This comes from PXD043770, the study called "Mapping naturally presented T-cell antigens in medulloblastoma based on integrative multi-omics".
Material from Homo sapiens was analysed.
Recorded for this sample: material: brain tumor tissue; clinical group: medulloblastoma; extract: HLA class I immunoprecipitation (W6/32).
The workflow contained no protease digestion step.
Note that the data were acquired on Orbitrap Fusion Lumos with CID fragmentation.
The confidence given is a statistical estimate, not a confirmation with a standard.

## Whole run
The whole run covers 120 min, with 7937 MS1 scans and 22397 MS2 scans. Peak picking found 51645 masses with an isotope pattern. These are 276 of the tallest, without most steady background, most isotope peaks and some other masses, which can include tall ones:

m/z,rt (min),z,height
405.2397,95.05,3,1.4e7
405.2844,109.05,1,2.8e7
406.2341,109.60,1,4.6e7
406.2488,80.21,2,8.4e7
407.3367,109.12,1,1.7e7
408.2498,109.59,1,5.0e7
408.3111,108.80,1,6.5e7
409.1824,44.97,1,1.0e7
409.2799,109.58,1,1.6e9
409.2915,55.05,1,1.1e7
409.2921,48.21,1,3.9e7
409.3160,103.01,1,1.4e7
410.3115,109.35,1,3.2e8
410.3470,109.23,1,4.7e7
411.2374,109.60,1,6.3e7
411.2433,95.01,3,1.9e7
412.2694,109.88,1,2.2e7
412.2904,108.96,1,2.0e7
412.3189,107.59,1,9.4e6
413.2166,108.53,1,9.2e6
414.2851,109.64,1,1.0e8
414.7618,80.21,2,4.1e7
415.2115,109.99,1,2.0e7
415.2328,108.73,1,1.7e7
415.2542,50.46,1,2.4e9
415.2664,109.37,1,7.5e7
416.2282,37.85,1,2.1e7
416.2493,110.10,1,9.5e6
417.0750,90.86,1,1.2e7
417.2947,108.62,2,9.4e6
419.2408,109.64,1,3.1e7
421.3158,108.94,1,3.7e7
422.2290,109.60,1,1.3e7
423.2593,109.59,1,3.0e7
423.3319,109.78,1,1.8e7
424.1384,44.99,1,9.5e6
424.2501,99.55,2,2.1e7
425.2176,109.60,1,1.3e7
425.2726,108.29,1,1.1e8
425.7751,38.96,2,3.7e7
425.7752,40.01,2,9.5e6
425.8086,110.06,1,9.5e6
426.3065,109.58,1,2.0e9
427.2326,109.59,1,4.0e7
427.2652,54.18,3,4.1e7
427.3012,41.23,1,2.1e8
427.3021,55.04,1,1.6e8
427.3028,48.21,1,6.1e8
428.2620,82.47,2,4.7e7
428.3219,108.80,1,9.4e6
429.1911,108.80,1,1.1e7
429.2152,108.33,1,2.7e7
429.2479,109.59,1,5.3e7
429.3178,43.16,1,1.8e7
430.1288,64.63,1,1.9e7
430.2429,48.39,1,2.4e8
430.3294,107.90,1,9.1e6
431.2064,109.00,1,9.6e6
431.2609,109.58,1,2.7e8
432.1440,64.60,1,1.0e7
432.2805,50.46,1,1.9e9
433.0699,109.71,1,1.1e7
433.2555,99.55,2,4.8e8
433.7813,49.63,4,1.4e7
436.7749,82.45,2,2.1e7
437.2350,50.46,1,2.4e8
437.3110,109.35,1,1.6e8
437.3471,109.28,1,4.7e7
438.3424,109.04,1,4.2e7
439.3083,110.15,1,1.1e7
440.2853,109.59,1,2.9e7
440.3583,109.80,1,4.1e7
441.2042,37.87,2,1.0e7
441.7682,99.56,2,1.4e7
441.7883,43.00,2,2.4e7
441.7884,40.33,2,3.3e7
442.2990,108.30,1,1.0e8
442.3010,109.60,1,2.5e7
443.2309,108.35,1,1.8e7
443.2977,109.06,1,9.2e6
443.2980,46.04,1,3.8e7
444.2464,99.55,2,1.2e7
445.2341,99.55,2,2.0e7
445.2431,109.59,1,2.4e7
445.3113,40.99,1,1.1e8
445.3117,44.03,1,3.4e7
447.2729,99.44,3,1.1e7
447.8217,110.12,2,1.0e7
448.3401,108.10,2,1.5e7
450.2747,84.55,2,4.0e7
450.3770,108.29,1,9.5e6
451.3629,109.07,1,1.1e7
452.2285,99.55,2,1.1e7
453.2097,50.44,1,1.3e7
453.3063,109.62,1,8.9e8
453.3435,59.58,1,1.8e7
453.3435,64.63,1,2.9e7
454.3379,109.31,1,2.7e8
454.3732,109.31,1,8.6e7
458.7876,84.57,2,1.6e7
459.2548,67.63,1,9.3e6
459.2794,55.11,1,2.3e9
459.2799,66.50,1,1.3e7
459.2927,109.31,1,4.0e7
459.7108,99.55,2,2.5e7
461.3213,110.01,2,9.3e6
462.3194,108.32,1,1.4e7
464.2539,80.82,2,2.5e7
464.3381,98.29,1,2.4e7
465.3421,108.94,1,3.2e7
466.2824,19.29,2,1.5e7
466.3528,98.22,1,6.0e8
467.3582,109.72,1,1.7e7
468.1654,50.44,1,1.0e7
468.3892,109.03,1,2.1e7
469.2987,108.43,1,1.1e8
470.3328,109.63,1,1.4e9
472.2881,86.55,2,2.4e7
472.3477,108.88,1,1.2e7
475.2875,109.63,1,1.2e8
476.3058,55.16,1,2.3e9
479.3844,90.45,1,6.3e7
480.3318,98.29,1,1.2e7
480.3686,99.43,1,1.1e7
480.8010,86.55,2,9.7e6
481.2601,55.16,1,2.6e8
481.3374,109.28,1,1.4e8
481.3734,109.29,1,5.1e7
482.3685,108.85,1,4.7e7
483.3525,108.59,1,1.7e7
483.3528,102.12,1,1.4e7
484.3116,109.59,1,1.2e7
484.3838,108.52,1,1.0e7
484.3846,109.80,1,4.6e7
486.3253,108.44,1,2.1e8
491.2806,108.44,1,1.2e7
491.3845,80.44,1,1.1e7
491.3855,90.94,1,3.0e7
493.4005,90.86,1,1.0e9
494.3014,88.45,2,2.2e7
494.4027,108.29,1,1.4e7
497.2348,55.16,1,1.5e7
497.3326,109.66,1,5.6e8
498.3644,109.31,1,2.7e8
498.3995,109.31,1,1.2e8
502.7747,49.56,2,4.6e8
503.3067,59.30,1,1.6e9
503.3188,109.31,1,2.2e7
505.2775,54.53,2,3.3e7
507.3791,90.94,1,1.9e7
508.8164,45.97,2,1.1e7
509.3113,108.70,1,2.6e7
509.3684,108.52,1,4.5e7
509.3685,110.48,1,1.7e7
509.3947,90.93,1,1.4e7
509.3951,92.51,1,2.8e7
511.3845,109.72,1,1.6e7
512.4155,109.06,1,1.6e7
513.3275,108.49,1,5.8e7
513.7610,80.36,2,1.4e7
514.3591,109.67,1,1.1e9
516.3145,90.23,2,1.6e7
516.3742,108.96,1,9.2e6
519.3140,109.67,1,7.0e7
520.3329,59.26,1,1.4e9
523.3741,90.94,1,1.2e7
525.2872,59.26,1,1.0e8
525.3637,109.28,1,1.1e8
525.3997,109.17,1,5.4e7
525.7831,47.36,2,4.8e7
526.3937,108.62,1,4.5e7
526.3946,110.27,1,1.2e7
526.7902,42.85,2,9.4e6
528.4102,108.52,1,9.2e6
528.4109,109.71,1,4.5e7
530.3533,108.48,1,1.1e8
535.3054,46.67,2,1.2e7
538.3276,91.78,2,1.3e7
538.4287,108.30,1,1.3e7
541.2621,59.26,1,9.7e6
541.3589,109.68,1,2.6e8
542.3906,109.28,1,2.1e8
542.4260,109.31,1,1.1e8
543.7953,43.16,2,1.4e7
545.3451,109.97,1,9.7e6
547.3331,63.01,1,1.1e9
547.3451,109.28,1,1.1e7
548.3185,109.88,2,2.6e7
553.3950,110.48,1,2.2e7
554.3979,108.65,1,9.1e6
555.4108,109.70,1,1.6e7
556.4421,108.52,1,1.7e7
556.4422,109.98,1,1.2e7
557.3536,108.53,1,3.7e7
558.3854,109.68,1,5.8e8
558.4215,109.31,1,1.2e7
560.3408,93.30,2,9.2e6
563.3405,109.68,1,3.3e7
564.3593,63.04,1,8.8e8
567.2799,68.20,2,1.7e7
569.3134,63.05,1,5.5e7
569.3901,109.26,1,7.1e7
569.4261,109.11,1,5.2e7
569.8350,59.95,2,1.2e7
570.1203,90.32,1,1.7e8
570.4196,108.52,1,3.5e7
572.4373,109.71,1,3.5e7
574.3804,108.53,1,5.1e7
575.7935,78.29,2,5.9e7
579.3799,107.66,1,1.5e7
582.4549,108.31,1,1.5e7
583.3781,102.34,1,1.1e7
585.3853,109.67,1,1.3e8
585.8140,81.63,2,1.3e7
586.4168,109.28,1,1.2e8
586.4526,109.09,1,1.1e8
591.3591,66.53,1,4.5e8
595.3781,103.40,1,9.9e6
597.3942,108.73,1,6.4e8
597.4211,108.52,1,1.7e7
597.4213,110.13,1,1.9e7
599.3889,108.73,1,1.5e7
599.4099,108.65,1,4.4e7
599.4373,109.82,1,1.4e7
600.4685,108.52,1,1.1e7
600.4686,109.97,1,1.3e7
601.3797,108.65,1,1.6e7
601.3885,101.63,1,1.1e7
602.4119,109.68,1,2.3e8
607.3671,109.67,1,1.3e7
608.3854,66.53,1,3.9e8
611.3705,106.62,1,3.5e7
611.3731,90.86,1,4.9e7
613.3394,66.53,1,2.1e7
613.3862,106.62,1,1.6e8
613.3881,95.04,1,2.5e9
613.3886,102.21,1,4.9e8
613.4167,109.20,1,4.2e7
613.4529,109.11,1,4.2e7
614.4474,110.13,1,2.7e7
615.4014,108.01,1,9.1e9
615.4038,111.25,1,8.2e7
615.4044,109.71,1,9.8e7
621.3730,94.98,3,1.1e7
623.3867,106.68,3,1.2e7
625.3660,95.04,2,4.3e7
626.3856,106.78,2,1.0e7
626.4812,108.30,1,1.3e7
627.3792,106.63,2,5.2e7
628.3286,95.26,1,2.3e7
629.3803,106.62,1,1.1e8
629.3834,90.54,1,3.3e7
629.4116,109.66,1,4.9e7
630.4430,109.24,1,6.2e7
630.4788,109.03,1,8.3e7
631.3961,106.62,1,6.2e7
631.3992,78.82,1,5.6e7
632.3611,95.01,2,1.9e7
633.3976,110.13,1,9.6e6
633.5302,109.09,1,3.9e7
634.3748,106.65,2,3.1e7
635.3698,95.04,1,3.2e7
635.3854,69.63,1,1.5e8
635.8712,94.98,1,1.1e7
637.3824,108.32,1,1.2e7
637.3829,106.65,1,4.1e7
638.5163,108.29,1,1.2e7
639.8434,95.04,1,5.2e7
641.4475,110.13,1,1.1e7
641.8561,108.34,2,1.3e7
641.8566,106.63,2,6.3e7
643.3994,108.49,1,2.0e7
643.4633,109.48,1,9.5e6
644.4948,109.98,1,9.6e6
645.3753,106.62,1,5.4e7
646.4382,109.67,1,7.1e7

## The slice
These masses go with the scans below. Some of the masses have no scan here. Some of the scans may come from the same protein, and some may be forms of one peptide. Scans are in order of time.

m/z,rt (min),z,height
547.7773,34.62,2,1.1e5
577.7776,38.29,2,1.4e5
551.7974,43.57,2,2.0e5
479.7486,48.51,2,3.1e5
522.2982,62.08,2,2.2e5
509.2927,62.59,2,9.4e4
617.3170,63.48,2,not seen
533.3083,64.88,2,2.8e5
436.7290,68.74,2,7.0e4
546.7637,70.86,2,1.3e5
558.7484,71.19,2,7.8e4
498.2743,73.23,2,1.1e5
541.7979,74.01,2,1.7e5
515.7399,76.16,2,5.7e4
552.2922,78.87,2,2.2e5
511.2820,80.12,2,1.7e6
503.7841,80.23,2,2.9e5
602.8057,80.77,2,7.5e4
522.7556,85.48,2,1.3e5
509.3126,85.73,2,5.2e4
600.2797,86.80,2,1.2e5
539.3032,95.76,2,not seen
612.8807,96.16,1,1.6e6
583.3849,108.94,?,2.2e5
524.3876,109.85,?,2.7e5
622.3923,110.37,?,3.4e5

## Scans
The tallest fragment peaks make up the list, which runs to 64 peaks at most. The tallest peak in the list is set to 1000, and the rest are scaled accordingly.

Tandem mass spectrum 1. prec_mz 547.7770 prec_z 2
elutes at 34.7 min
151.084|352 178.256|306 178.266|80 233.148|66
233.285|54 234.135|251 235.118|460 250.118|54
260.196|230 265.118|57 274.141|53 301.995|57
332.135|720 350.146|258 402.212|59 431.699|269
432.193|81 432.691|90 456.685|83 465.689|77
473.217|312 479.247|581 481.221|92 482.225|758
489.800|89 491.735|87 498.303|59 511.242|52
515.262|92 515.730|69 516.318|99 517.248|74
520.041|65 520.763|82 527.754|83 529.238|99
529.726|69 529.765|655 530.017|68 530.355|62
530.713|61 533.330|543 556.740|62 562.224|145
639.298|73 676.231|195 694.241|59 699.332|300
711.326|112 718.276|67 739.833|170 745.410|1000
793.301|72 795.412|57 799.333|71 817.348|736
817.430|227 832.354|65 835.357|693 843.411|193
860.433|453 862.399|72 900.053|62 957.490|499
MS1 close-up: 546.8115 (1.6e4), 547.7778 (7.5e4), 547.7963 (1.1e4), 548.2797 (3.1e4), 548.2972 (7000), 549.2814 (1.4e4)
Leading candidate: HPDPDSSVKI
How sure: 99%
Peak assignments: b2 = 235.118 | y2 = 260.196 | internal-SSV = 274.141 | b3-H2O = 332.135 | b3 = 350.146 | y9^2 = 479.247 | b9^2 = 482.225 | y5 = 533.330 | b5 = 562.224 | b7-H2O = 718.276 | y7 = 745.410 | b8-H2O = 817.348 | b8 = 835.357 | y8-NH3 = 843.411 | y8 = 860.433 | y9 = 957.490

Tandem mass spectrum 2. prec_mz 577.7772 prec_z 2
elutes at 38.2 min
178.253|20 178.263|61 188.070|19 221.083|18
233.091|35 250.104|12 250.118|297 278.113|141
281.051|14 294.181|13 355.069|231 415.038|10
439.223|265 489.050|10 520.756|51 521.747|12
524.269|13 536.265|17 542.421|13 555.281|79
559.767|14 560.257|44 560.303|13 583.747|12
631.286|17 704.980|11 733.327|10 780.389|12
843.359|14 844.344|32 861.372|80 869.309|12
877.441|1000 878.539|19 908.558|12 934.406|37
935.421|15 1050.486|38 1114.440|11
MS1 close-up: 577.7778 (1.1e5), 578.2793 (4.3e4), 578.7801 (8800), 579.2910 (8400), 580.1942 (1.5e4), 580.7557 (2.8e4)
Leading candidate: NYPQQTEKF
How sure: 99%
Peak assignments: a2 = 250.118 | b2 = 278.113 | y2 = 294.181 | y7^2 = 439.223 | y8^2 = 520.756 | y4 = 524.269 | b5 = 631.286 | y6 = 780.389 | b7-H2O = 843.359 | b7-NH3 = 844.344 | b7 = 861.372 | y7 = 877.441

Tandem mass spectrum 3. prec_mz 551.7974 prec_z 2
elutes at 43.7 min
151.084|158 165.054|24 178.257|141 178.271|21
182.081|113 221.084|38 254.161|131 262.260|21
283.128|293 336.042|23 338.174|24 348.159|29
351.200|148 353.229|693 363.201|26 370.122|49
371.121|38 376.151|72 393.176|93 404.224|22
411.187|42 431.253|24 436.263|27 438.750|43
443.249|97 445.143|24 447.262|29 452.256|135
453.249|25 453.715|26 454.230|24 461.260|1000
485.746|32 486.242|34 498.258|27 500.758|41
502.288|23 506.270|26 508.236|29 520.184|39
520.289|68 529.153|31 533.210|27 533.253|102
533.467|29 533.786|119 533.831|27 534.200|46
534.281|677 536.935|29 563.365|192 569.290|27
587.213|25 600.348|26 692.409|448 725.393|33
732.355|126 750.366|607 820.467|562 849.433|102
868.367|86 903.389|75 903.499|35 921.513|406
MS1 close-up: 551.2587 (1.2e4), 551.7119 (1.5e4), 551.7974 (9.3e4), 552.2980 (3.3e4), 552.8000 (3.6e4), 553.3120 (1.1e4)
Leading candidate: RPVPLEQTY
How sure: 99%
Peak assignments: y1 = 182.081 | b2 = 254.161 | y2 = 283.128 | b3 = 353.229 | y3-H2O = 393.176 | y3 = 411.187 | b8-H2O^2 = 452.256 | b8^2 = 461.260 | b5 = 563.365 | internal-PLEQT = 569.290 | b6 = 692.409 | y6-H2O = 732.355 | y6 = 750.366 | b7 = 820.467 | y7 = 849.433 | b8-H2O = 903.499 | b8 = 921.513

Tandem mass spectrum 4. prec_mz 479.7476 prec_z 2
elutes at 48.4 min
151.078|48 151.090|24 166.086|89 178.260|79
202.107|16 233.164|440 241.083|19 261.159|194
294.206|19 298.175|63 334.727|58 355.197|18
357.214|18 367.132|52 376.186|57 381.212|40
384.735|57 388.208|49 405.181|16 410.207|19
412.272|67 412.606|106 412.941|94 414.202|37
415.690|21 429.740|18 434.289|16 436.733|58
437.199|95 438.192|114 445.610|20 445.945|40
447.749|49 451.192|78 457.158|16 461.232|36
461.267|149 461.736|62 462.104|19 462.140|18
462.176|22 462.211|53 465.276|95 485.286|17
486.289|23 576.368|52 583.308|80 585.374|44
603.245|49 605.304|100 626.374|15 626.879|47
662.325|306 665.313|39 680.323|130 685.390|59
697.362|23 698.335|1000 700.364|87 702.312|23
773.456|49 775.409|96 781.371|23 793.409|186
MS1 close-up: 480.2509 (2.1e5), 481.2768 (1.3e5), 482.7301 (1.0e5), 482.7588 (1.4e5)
Leading candidate: FIDTTSKF
How sure: 98%
Peak assignments: y1 = 166.086 | a2 = 233.164 | b2 = 261.159 | b3 = 376.186 | y3 = 381.212 | y5 = 583.308 | b6 = 665.313 | y6-H2O = 680.323 | y6 = 698.335 | b7 = 793.409
Likely co-fragmented peptide: SPLGGERPF, charge 2, m/z 480.25; its peaks: b3 = 298.175 | b4 = 355.197 | y5 = 605.304 | y6 = 662.325 | b7 = 697.362 | y7 = 775.409

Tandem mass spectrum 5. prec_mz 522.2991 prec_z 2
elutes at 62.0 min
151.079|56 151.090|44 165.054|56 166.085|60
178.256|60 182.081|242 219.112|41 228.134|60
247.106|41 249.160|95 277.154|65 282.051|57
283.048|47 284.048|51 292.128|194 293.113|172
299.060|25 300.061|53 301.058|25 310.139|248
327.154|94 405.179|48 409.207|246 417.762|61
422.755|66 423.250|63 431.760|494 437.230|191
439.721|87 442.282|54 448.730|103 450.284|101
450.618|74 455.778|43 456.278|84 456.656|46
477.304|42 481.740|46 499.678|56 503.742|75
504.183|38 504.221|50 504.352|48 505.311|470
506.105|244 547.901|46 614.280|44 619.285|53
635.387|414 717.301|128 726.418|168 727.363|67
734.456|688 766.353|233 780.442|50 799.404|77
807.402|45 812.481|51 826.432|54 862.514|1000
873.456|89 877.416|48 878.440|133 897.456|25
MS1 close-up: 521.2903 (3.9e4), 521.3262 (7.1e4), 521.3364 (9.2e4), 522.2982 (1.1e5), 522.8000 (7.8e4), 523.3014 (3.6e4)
Leading candidate: SALHIIVQY
How sure: 90%
Peak assignments: y1 = 182.081 | internal-VQ = 228.134 | y2-H2O = 292.128 | y2-NH3 = 293.113 | y2 = 310.139 | y3 = 409.207 | b8-H2O^2 = 422.755 | b8-NH3^2 = 423.250 | b8^2 = 431.760 | b6 = 635.387 | b7 = 734.456 | b8 = 862.514

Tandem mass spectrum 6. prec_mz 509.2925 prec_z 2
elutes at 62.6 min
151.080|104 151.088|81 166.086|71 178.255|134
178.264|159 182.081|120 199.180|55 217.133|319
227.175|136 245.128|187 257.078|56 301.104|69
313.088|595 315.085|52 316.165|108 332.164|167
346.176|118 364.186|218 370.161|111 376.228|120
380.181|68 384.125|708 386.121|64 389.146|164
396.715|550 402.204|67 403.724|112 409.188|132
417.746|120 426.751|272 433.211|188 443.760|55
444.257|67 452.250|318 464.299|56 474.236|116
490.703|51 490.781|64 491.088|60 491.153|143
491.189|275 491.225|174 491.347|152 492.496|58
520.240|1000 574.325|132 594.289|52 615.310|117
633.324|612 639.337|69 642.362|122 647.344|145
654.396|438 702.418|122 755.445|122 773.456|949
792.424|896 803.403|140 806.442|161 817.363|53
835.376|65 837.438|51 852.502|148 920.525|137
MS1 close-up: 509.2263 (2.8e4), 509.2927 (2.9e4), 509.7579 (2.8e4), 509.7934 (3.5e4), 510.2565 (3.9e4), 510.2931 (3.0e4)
Leading candidate: PFAKPLPTF
How sure: 99%
Peak assignments: y1 = 166.086 | a2 = 217.133 | b2 = 245.128 | b3 = 316.165 | y3-H2O = 346.176 | y3 = 364.186 | b7^2 = 376.228 | b8-H2O^2 = 417.746 | b8^2 = 426.751 | b4 = 444.257 | y8-NH3^2 = 452.250 | y5 = 574.325 | b6 = 654.396 | y6 = 702.418 | y7-H2O = 755.445 | y7 = 773.456 | b8 = 852.502 | y8 = 920.525

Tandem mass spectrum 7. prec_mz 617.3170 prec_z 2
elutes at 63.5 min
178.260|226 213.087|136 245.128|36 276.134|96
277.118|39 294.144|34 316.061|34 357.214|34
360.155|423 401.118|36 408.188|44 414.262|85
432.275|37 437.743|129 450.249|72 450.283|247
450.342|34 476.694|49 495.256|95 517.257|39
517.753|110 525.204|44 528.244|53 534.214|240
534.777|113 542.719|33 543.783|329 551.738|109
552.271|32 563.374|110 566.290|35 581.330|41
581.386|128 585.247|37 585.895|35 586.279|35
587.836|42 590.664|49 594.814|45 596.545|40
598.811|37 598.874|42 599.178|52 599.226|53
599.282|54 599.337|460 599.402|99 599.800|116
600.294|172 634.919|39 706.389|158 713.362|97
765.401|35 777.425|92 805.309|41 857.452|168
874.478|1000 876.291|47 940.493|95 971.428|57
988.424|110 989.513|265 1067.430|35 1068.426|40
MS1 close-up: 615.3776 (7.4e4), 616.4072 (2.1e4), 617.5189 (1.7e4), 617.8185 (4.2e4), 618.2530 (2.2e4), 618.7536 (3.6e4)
Leading candidate: FPDPAGKLNQF
How sure: 99%
Peak assignments: internal-PD = 213.087 | b2 = 245.128 | y2-H2O = 276.134 | y2-NH3 = 277.118 | y2 = 294.144 | b3 = 360.155 | y3 = 408.188 | y8^2 = 437.743 | y9^2 = 495.256 | b5 = 528.244 | b10^2 = 534.777 | y10^2 = 543.783 | internal-PDPAGK = 566.290 | y6 = 706.389 | b7 = 713.362 | y7 = 777.425 | y8-NH3 = 857.452 | y8 = 874.478 | b9 = 940.493 | y9 = 989.513

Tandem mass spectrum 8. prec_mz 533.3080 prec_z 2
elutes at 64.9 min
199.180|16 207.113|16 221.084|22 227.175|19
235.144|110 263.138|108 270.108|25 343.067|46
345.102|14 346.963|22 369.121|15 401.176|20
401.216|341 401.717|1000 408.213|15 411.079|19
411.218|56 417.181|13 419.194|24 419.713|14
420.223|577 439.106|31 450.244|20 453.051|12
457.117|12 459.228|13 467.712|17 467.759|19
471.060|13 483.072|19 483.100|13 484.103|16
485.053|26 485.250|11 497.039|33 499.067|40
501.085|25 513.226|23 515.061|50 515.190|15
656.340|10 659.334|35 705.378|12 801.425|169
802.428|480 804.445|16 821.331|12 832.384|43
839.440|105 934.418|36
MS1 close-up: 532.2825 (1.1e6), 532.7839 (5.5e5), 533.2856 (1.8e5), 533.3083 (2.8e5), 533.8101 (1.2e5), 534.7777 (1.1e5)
Leading candidate: LLPGTVYRF
How sure: 50%
Peak assignments: a2 = 199.180 | b2 = 227.175 | y7-H2O^2 = 411.218 | y7^2 = 420.223 | y8-H2O^2 = 467.759 | y3 = 485.250 | y7 = 839.440

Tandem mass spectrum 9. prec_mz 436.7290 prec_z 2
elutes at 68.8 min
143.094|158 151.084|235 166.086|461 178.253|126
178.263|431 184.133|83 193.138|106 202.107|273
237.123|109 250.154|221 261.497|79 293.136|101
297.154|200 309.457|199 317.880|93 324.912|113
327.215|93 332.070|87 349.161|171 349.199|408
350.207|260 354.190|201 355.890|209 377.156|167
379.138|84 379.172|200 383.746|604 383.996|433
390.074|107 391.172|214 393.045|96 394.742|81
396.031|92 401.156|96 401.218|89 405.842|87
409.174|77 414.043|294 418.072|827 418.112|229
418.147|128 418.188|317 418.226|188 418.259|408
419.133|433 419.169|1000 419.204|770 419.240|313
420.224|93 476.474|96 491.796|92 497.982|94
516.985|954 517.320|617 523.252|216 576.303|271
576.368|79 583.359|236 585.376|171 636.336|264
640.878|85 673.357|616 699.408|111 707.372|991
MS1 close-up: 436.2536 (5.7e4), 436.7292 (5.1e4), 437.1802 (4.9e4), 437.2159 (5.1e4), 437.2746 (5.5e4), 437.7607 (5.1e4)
Leading candidate: GAAPPELAF
How sure: 99%
Peak assignments: y1 = 166.086 | y2 = 237.123 | b4 = 297.154 | y3 = 350.207 | b6 = 523.252 | y5 = 576.303 | b7 = 636.336 | y6 = 673.357 | b8 = 707.372

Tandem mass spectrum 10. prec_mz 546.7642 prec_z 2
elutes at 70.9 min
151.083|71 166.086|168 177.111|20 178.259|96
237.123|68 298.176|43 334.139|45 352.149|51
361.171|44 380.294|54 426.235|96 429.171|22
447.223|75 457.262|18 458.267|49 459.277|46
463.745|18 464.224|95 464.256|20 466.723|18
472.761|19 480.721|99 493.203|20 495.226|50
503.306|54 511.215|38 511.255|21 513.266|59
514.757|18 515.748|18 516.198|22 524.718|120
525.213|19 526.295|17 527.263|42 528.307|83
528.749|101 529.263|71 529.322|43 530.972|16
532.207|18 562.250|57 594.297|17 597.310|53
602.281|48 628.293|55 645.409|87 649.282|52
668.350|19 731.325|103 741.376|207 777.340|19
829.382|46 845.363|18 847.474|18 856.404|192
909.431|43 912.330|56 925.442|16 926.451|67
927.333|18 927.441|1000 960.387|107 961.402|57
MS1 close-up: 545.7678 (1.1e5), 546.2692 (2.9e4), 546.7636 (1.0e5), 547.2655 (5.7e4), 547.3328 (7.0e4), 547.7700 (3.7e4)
Leading candidate: SPIQSDLDAF
How sure: 99%
Peak assignments: y1 = 166.086 | y2 = 237.123 | b3 = 298.176 | y3-H2O = 334.139 | y3 = 352.149 | b4 = 426.235 | y4-H2O = 447.223 | b5 = 513.266 | y5-H2O = 562.250 | b6 = 628.293 | y6-H2O = 649.282 | b7 = 741.376 | y7-H2O = 777.340 | b8 = 856.404 | b9-H2O = 909.431 | b9 = 927.441

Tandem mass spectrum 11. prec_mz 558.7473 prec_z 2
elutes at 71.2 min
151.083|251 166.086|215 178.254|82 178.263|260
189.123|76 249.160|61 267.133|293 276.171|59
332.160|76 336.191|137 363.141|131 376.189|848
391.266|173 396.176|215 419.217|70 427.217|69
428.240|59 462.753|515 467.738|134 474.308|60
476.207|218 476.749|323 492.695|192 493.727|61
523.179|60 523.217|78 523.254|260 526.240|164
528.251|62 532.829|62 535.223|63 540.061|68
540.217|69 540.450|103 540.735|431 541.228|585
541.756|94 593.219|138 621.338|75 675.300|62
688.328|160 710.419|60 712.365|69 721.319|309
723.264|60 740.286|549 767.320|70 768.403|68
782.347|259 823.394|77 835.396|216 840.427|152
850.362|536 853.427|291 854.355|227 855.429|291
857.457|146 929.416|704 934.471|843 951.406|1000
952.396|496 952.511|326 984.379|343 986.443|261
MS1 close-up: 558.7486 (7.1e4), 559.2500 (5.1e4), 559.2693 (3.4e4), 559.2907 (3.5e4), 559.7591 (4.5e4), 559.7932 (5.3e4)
Leading candidate: FPSPEYETF
How sure: 99%
Peak assignments: y1 = 166.086 | y2 = 267.133 | b3 = 332.160 | y3 = 396.176 | y4-H2O = 541.228 | b6 = 721.319 | y6-H2O = 767.320 | b7 = 850.362 | y7-H2O = 854.355 | b8 = 951.406
Likely co-fragmented peptide: KYNDNFFGL, charge 2, m/z 559.27; its peaks: y2 = 189.123 | y3 = 336.191 | b6 = 782.347 | b7 = 929.416 | b8 = 986.443

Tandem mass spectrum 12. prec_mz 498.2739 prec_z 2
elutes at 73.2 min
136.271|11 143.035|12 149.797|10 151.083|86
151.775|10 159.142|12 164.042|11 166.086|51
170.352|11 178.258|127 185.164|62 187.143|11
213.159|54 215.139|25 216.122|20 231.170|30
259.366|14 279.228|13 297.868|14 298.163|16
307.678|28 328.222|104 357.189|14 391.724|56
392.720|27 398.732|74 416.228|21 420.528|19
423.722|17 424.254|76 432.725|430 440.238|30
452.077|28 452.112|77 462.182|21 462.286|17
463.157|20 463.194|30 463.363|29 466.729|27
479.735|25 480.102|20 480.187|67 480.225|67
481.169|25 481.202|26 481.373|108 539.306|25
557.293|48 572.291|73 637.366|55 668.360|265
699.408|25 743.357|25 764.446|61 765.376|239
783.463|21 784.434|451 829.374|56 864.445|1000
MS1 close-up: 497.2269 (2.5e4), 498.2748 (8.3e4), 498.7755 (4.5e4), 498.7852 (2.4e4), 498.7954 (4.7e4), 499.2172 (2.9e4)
Leading candidate: NPVLPDEVL
How sure: 98%
Peak assignments: y2-H2O = 213.159 | y2 = 231.170 | b4 = 424.254 | y5 = 572.291 | b7 = 765.376 | b8 = 864.445

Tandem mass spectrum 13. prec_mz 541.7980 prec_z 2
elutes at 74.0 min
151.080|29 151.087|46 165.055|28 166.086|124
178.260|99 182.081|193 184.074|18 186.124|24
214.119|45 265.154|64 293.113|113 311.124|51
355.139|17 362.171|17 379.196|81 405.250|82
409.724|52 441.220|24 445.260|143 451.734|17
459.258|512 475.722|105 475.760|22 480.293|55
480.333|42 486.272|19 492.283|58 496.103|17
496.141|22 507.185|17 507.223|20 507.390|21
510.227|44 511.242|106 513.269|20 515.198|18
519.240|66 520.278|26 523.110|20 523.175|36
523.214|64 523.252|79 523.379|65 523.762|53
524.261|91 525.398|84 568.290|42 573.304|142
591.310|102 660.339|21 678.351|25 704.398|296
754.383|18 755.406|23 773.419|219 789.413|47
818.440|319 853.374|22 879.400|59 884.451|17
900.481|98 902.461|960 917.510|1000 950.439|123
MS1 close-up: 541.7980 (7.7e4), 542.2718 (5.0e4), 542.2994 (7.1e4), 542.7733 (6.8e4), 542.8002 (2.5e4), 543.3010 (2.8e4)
Leading candidate: KYLDALNVF
How sure: 99%
Peak assignments: y1 = 166.086 | internal-NV-CO = 186.124 | internal-NV = 214.119 | y2 = 265.154 | y3-NH3 = 362.171 | y3 = 379.196 | b3 = 405.250 | b7^2 = 409.724 | b8^2 = 459.258 | y4 = 492.283 | b4 = 520.278 | b5-H2O = 573.304 | b5 = 591.310 | y6-H2O = 660.339 | y6 = 678.351 | b6 = 704.398 | y7-H2O = 773.419 | b7 = 818.440 | b8-NH3 = 900.481 | b8 = 917.510

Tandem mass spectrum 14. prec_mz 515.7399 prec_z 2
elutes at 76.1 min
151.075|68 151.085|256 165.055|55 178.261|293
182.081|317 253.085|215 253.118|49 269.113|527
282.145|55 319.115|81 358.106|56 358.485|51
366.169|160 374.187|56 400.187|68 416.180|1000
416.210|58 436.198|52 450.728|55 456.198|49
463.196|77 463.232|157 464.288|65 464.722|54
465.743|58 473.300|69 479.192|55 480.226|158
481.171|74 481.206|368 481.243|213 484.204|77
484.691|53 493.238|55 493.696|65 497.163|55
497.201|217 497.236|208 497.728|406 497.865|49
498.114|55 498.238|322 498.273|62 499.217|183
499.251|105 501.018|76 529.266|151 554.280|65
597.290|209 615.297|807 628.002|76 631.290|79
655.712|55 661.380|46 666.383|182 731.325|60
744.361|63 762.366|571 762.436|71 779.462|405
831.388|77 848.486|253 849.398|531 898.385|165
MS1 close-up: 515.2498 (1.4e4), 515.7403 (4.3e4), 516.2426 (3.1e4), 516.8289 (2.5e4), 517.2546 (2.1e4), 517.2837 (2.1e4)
Leading candidate: EAVDSIFSY
How sure: 98%
Peak assignments: y1 = 182.081 | y2 = 269.113 | b3-H2O = 282.145 | y3 = 416.180 | b5-H2O = 484.204 | y4 = 529.266 | b6-H2O = 597.290 | b6 = 615.297 | y6 = 731.325 | b7-H2O = 744.361 | b7 = 762.366 | b8-H2O = 831.388 | b8 = 849.398

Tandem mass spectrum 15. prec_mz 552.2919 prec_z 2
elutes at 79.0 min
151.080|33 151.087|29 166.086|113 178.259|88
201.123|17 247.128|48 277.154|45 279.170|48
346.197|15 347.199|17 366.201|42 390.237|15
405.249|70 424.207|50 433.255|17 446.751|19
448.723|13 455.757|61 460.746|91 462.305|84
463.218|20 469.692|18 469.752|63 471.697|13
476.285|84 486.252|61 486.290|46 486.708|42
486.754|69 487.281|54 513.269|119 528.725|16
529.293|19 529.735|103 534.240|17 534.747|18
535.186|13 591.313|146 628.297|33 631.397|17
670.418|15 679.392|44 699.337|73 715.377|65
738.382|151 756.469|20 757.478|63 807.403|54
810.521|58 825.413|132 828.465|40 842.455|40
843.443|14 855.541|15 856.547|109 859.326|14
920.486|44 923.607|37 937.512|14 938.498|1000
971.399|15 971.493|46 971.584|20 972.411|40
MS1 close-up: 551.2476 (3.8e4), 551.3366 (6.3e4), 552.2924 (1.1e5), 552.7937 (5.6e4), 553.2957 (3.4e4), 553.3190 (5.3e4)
Leading candidate: KYIADFSLF
How sure: 99%
Peak assignments: y1 = 166.086 | internal-SL = 201.123 | internal-YI = 277.154 | y2 = 279.170 | y3 = 366.201 | b3 = 405.249 | b8-H2O^2 = 460.746 | internal-YIAD = 463.218 | b8^2 = 469.752 | b4 = 476.285 | y4 = 513.269 | b5 = 591.313 | y5 = 628.297 | y6 = 699.337 | b6 = 738.382 | b7-H2O = 807.403 | b7 = 825.413 | b8-H2O = 920.486 | b8 = 938.498

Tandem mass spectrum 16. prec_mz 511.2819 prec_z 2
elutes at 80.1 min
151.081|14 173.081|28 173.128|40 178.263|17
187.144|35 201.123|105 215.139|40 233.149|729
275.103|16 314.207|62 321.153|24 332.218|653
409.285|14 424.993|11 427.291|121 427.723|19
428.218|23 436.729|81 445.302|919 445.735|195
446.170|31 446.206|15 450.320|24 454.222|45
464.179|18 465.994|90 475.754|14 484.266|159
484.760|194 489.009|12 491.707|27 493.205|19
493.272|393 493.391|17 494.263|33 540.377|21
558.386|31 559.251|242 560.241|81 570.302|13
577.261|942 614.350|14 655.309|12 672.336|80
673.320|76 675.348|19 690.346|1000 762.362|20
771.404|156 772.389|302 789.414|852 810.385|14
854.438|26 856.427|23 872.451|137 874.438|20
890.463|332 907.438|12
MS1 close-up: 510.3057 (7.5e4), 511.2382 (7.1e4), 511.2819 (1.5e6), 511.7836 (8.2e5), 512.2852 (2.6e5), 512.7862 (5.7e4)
Leading candidate: EYGNIIVTL
How sure: 99%
Peak assignments: internal-VT-CO = 173.128 | internal-VT = 201.123 | y2-H2O = 215.139 | y2 = 233.149 | b2-H2O = 275.103 | y3-H2O = 314.207 | y3 = 332.218 | y4-H2O = 427.291 | y4 = 445.302 | b4-H2O = 446.170 | b4 = 464.179 | y5-H2O = 540.377 | y5 = 558.386 | b5-H2O = 559.251 | b5 = 577.261 | b6-H2O = 672.336 | b6-NH3 = 673.320 | b6 = 690.346 | b7-H2O = 771.404 | b7-NH3 = 772.389 | b7 = 789.414 | b8-H2O = 872.451 | b8 = 890.463

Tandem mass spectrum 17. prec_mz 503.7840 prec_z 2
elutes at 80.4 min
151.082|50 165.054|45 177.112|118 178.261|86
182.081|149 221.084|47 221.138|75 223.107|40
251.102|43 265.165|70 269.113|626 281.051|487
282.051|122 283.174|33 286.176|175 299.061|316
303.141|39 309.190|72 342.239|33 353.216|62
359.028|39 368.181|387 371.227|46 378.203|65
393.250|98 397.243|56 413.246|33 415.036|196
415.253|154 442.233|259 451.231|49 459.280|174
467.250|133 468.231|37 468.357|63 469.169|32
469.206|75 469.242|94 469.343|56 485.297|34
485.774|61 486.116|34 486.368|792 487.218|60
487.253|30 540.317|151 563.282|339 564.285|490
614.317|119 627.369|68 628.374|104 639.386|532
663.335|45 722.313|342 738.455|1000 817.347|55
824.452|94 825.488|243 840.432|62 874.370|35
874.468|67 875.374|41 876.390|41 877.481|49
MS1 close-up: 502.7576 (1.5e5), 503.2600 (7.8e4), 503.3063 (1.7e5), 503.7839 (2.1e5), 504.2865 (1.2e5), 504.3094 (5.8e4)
Leading candidate: VPPVFVVSY
How sure: 99%
Peak assignments: y1 = 182.081 | y2-H2O = 251.102 | y2 = 269.113 | internal-VVS = 286.176 | y3 = 368.181 | b4 = 393.250 | y4 = 467.250 | b5 = 540.317 | y5 = 614.317 | b6 = 639.386 | b7 = 738.455 | b8 = 825.488
Likely co-fragmented peptide: TYLPTSPLL, charge 2, m/z 502.79; its peaks: y3 = 342.239 | b3 = 378.203 | y6 = 627.369 | b6 = 663.335

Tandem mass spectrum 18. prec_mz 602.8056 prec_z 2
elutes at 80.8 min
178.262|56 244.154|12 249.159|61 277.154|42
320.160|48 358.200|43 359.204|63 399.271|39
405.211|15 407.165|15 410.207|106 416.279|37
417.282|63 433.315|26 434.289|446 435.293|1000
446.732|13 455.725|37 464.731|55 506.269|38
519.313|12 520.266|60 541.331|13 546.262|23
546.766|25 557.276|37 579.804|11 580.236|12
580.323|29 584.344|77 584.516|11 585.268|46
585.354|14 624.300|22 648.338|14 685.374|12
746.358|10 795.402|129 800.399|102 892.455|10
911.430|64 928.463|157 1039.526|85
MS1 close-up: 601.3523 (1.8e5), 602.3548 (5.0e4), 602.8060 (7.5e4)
Leading candidate: LYQDKFPFF
How sure: 99%
Peak assignments: a2 = 249.159 | b2 = 277.154 | b3 = 405.211 | y3 = 410.207 | b7^2 = 446.732 | y7-H2O^2 = 455.725 | y7^2 = 464.731 | b8^2 = 520.266 | y8^2 = 546.262 | y8^2 M+1 = 546.766 | y4 = 557.276 | b5 = 648.338 | y5 = 685.374 | b6 = 795.402 | y6 = 800.399 | b7 = 892.455 | y7-NH3 = 911.430 | y7 = 928.463 | b8 = 1039.526

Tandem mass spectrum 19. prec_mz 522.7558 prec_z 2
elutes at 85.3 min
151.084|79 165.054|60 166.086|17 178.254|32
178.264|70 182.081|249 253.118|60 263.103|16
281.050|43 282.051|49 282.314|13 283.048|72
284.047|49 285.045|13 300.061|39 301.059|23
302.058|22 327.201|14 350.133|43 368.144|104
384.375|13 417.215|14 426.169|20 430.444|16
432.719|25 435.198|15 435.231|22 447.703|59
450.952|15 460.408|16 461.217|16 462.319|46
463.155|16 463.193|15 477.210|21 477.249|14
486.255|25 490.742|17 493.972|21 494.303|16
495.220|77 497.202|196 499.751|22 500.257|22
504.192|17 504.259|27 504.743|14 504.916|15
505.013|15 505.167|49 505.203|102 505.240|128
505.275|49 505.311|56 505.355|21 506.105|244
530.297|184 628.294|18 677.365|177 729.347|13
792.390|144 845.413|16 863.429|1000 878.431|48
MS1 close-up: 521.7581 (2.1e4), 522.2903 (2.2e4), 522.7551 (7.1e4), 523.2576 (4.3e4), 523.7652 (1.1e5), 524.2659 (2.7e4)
Leading candidate: FPATLFDAY
How sure: 98%
Peak assignments: y1 = 182.081 | y2 = 253.118 | internal-FD = 263.103 | y3-H2O = 350.133 | y3 = 368.144 | b4 = 417.215 | y4-H2O = 497.202 | b5 = 530.297 | y5 = 628.294 | b6 = 677.365 | y6 = 729.347 | b7 = 792.390 | b8-H2O = 845.413 | b8 = 863.429

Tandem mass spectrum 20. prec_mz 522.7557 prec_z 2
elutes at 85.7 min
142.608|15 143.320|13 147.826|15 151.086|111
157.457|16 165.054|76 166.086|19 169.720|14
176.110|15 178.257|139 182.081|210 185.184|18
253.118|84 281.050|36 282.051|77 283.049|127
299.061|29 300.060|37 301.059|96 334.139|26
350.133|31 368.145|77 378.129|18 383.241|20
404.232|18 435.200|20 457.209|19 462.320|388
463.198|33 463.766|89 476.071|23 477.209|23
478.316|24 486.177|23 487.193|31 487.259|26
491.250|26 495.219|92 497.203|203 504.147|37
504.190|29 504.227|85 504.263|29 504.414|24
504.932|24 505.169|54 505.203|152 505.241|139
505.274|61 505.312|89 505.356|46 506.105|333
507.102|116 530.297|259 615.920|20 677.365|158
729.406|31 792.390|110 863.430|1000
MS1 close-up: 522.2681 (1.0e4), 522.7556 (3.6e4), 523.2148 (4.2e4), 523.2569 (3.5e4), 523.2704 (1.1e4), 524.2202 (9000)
Same precursor as scan 19 and at about the same time. The peaks in common include scan 19's b5, b6, b7, b8, y1, y2 and y3.
Leading candidate: FPATLFDAY
How sure: 99%
Peak assignments: y1 = 182.081 | y2 = 253.118 | internal-FDA = 334.139 | y3-H2O = 350.133 | y3 = 368.145 | y4-H2O = 497.203 | b5 = 530.297 | b6 = 677.365 | b7 = 792.390 | b8 = 863.430

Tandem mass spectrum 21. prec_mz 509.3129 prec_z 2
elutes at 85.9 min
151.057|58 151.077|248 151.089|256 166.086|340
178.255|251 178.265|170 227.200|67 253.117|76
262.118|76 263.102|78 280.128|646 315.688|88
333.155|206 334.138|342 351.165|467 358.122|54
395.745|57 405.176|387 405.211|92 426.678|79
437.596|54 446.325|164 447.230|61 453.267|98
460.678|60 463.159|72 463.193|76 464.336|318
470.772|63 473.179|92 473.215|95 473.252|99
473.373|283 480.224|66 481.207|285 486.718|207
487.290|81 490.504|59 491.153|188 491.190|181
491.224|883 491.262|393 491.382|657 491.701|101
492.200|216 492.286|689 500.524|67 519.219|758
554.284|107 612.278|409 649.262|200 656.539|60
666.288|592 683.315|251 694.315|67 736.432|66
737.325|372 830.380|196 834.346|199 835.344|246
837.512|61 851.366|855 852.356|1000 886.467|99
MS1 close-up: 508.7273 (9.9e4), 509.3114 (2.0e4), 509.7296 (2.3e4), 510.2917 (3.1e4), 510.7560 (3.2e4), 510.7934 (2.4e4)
Leading candidate: no confident match
Part of the spectrum fits: DAFANFANF, charge 2, m/z 508.73; its peaks: y1 = 166.086 | y2 = 280.128 | b3 = 334.138 | y3 = 351.165 | b4 = 405.176 | b5 = 519.219 | y5 = 612.278 | b6 = 666.288 | y6 = 683.315 | b7 = 737.325 | y7 = 830.380 | b8 = 851.366

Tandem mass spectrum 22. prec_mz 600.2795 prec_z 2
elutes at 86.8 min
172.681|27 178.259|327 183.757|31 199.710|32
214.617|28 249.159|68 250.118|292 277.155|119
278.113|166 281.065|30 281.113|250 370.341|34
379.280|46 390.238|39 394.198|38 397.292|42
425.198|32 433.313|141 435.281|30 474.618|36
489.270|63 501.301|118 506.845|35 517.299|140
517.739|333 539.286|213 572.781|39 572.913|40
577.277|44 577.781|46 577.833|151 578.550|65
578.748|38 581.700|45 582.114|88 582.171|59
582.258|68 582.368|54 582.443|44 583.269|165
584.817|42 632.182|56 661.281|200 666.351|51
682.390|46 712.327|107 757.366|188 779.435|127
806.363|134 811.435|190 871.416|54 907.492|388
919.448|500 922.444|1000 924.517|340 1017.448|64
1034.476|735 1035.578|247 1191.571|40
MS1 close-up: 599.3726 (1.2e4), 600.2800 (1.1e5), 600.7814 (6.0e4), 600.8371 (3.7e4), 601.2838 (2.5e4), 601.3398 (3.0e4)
Leading candidate: NYPHFFLDF
How sure: 99%
Peak assignments: a2 = 250.118 | b2 = 278.113 | y2 = 281.113 | y3 = 394.198 | b8^2 = 517.739 | internal-PHFFLD = 757.366 | b6 = 806.363 | b7 = 919.448 | y7 = 922.444 | b8-NH3 = 1017.448 | b8 = 1034.476
Likely co-fragmented peptide: LYLEFLQKF, charge 2, m/z 600.84; its peaks: b2 = 277.155 | b3 = 390.238 | b5 = 666.351 | y5 = 682.390 | b6 = 779.435 | y6 = 811.435 | b7 = 907.492 | y7 = 924.517

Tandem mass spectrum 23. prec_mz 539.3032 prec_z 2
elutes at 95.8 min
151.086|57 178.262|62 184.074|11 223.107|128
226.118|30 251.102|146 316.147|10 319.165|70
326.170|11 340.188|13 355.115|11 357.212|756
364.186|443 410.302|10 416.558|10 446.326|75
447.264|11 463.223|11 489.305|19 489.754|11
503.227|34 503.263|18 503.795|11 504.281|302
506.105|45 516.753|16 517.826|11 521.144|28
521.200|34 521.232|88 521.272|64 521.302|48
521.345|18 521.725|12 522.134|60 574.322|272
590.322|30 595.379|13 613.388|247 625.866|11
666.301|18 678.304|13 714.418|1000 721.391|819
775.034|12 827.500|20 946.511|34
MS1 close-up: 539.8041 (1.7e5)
Leading candidate: SYIPLFPQL
How sure: 50%
Close rivals: SYIPIFPQL (50%)
Peak assignments for the leading candidate: a2 = 223.107 | internal-PQ = 226.118 | b2 = 251.102 | y3-NH3 = 340.188 | y3 = 357.212 | b3 = 364.186 | y4 = 504.281 | b5 = 574.322 | y6 = 714.418 | b6 = 721.391 | y7 = 827.500

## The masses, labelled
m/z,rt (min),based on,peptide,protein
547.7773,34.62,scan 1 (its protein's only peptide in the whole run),HPDPDSSVKI,LRBA (rests on one peptide)
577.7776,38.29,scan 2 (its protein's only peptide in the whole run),NYPQQTEKF,NR5A2 (rests on one peptide)
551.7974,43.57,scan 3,RPVPLEQTY,SNRNP200
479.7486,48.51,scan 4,FIDTTSKF,RPL3 (or a close relative)
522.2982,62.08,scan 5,SALHIIVQY,FEM1B
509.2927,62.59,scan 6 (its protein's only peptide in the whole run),PFAKPLPTF,EP400 (rests on one peptide)
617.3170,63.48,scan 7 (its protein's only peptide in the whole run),FPDPAGKLNQF,ALG1 (rests on one peptide)
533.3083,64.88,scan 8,LLPGTVYRF (uncertain),"FNDC3B, if the peptide is right"
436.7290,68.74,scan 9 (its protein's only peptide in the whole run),GAAPPELAF,ZCCHC24 (rests on one peptide)
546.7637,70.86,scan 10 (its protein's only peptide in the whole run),SPIQSDLDAF,BHLHE41 (rests on one peptide)
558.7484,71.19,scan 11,FPSPEYETF,DICER1
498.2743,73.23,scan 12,NPVLPDEVL,ERCC2
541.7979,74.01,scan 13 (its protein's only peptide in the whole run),KYLDALNVF,GARRE1 (rests on one peptide)
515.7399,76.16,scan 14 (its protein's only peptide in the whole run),EAVDSIFSY,SETD4 (rests on one peptide)
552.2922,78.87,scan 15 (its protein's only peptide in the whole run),KYIADFSLF,KCNJ10 (rests on one peptide)
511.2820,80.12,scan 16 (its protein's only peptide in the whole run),EYGNIIVTL,PTPRG (rests on one peptide)
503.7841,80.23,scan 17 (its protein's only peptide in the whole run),VPPVFVVSY,SLC16A3 (rests on one peptide)
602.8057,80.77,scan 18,LYQDKFPFF,SNRNP200
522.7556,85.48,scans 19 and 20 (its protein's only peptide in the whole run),FPATLFDAY,CP (rests on one peptide)
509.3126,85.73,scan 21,no label,-
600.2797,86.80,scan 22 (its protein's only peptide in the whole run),NYPHFFLDF,CYRIA (rests on one peptide)
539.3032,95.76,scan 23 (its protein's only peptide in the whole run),SYIPLFPQL (I or L uncertain),HACD1 (or a close relative) (rests on one peptide)
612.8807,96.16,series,"likely a PEG-type polymer or detergent, one of a series with steps of C2H4O",-
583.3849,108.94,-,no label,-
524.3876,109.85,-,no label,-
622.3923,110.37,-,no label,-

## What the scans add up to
- Scans 3 and 18: 2 peptides of U5 small nuclear ribonucleoprotein 200 kDa helicase (SNRNP200, O75643). These scans cover residues 681-689 and 1320-1328 of its 2136 residues.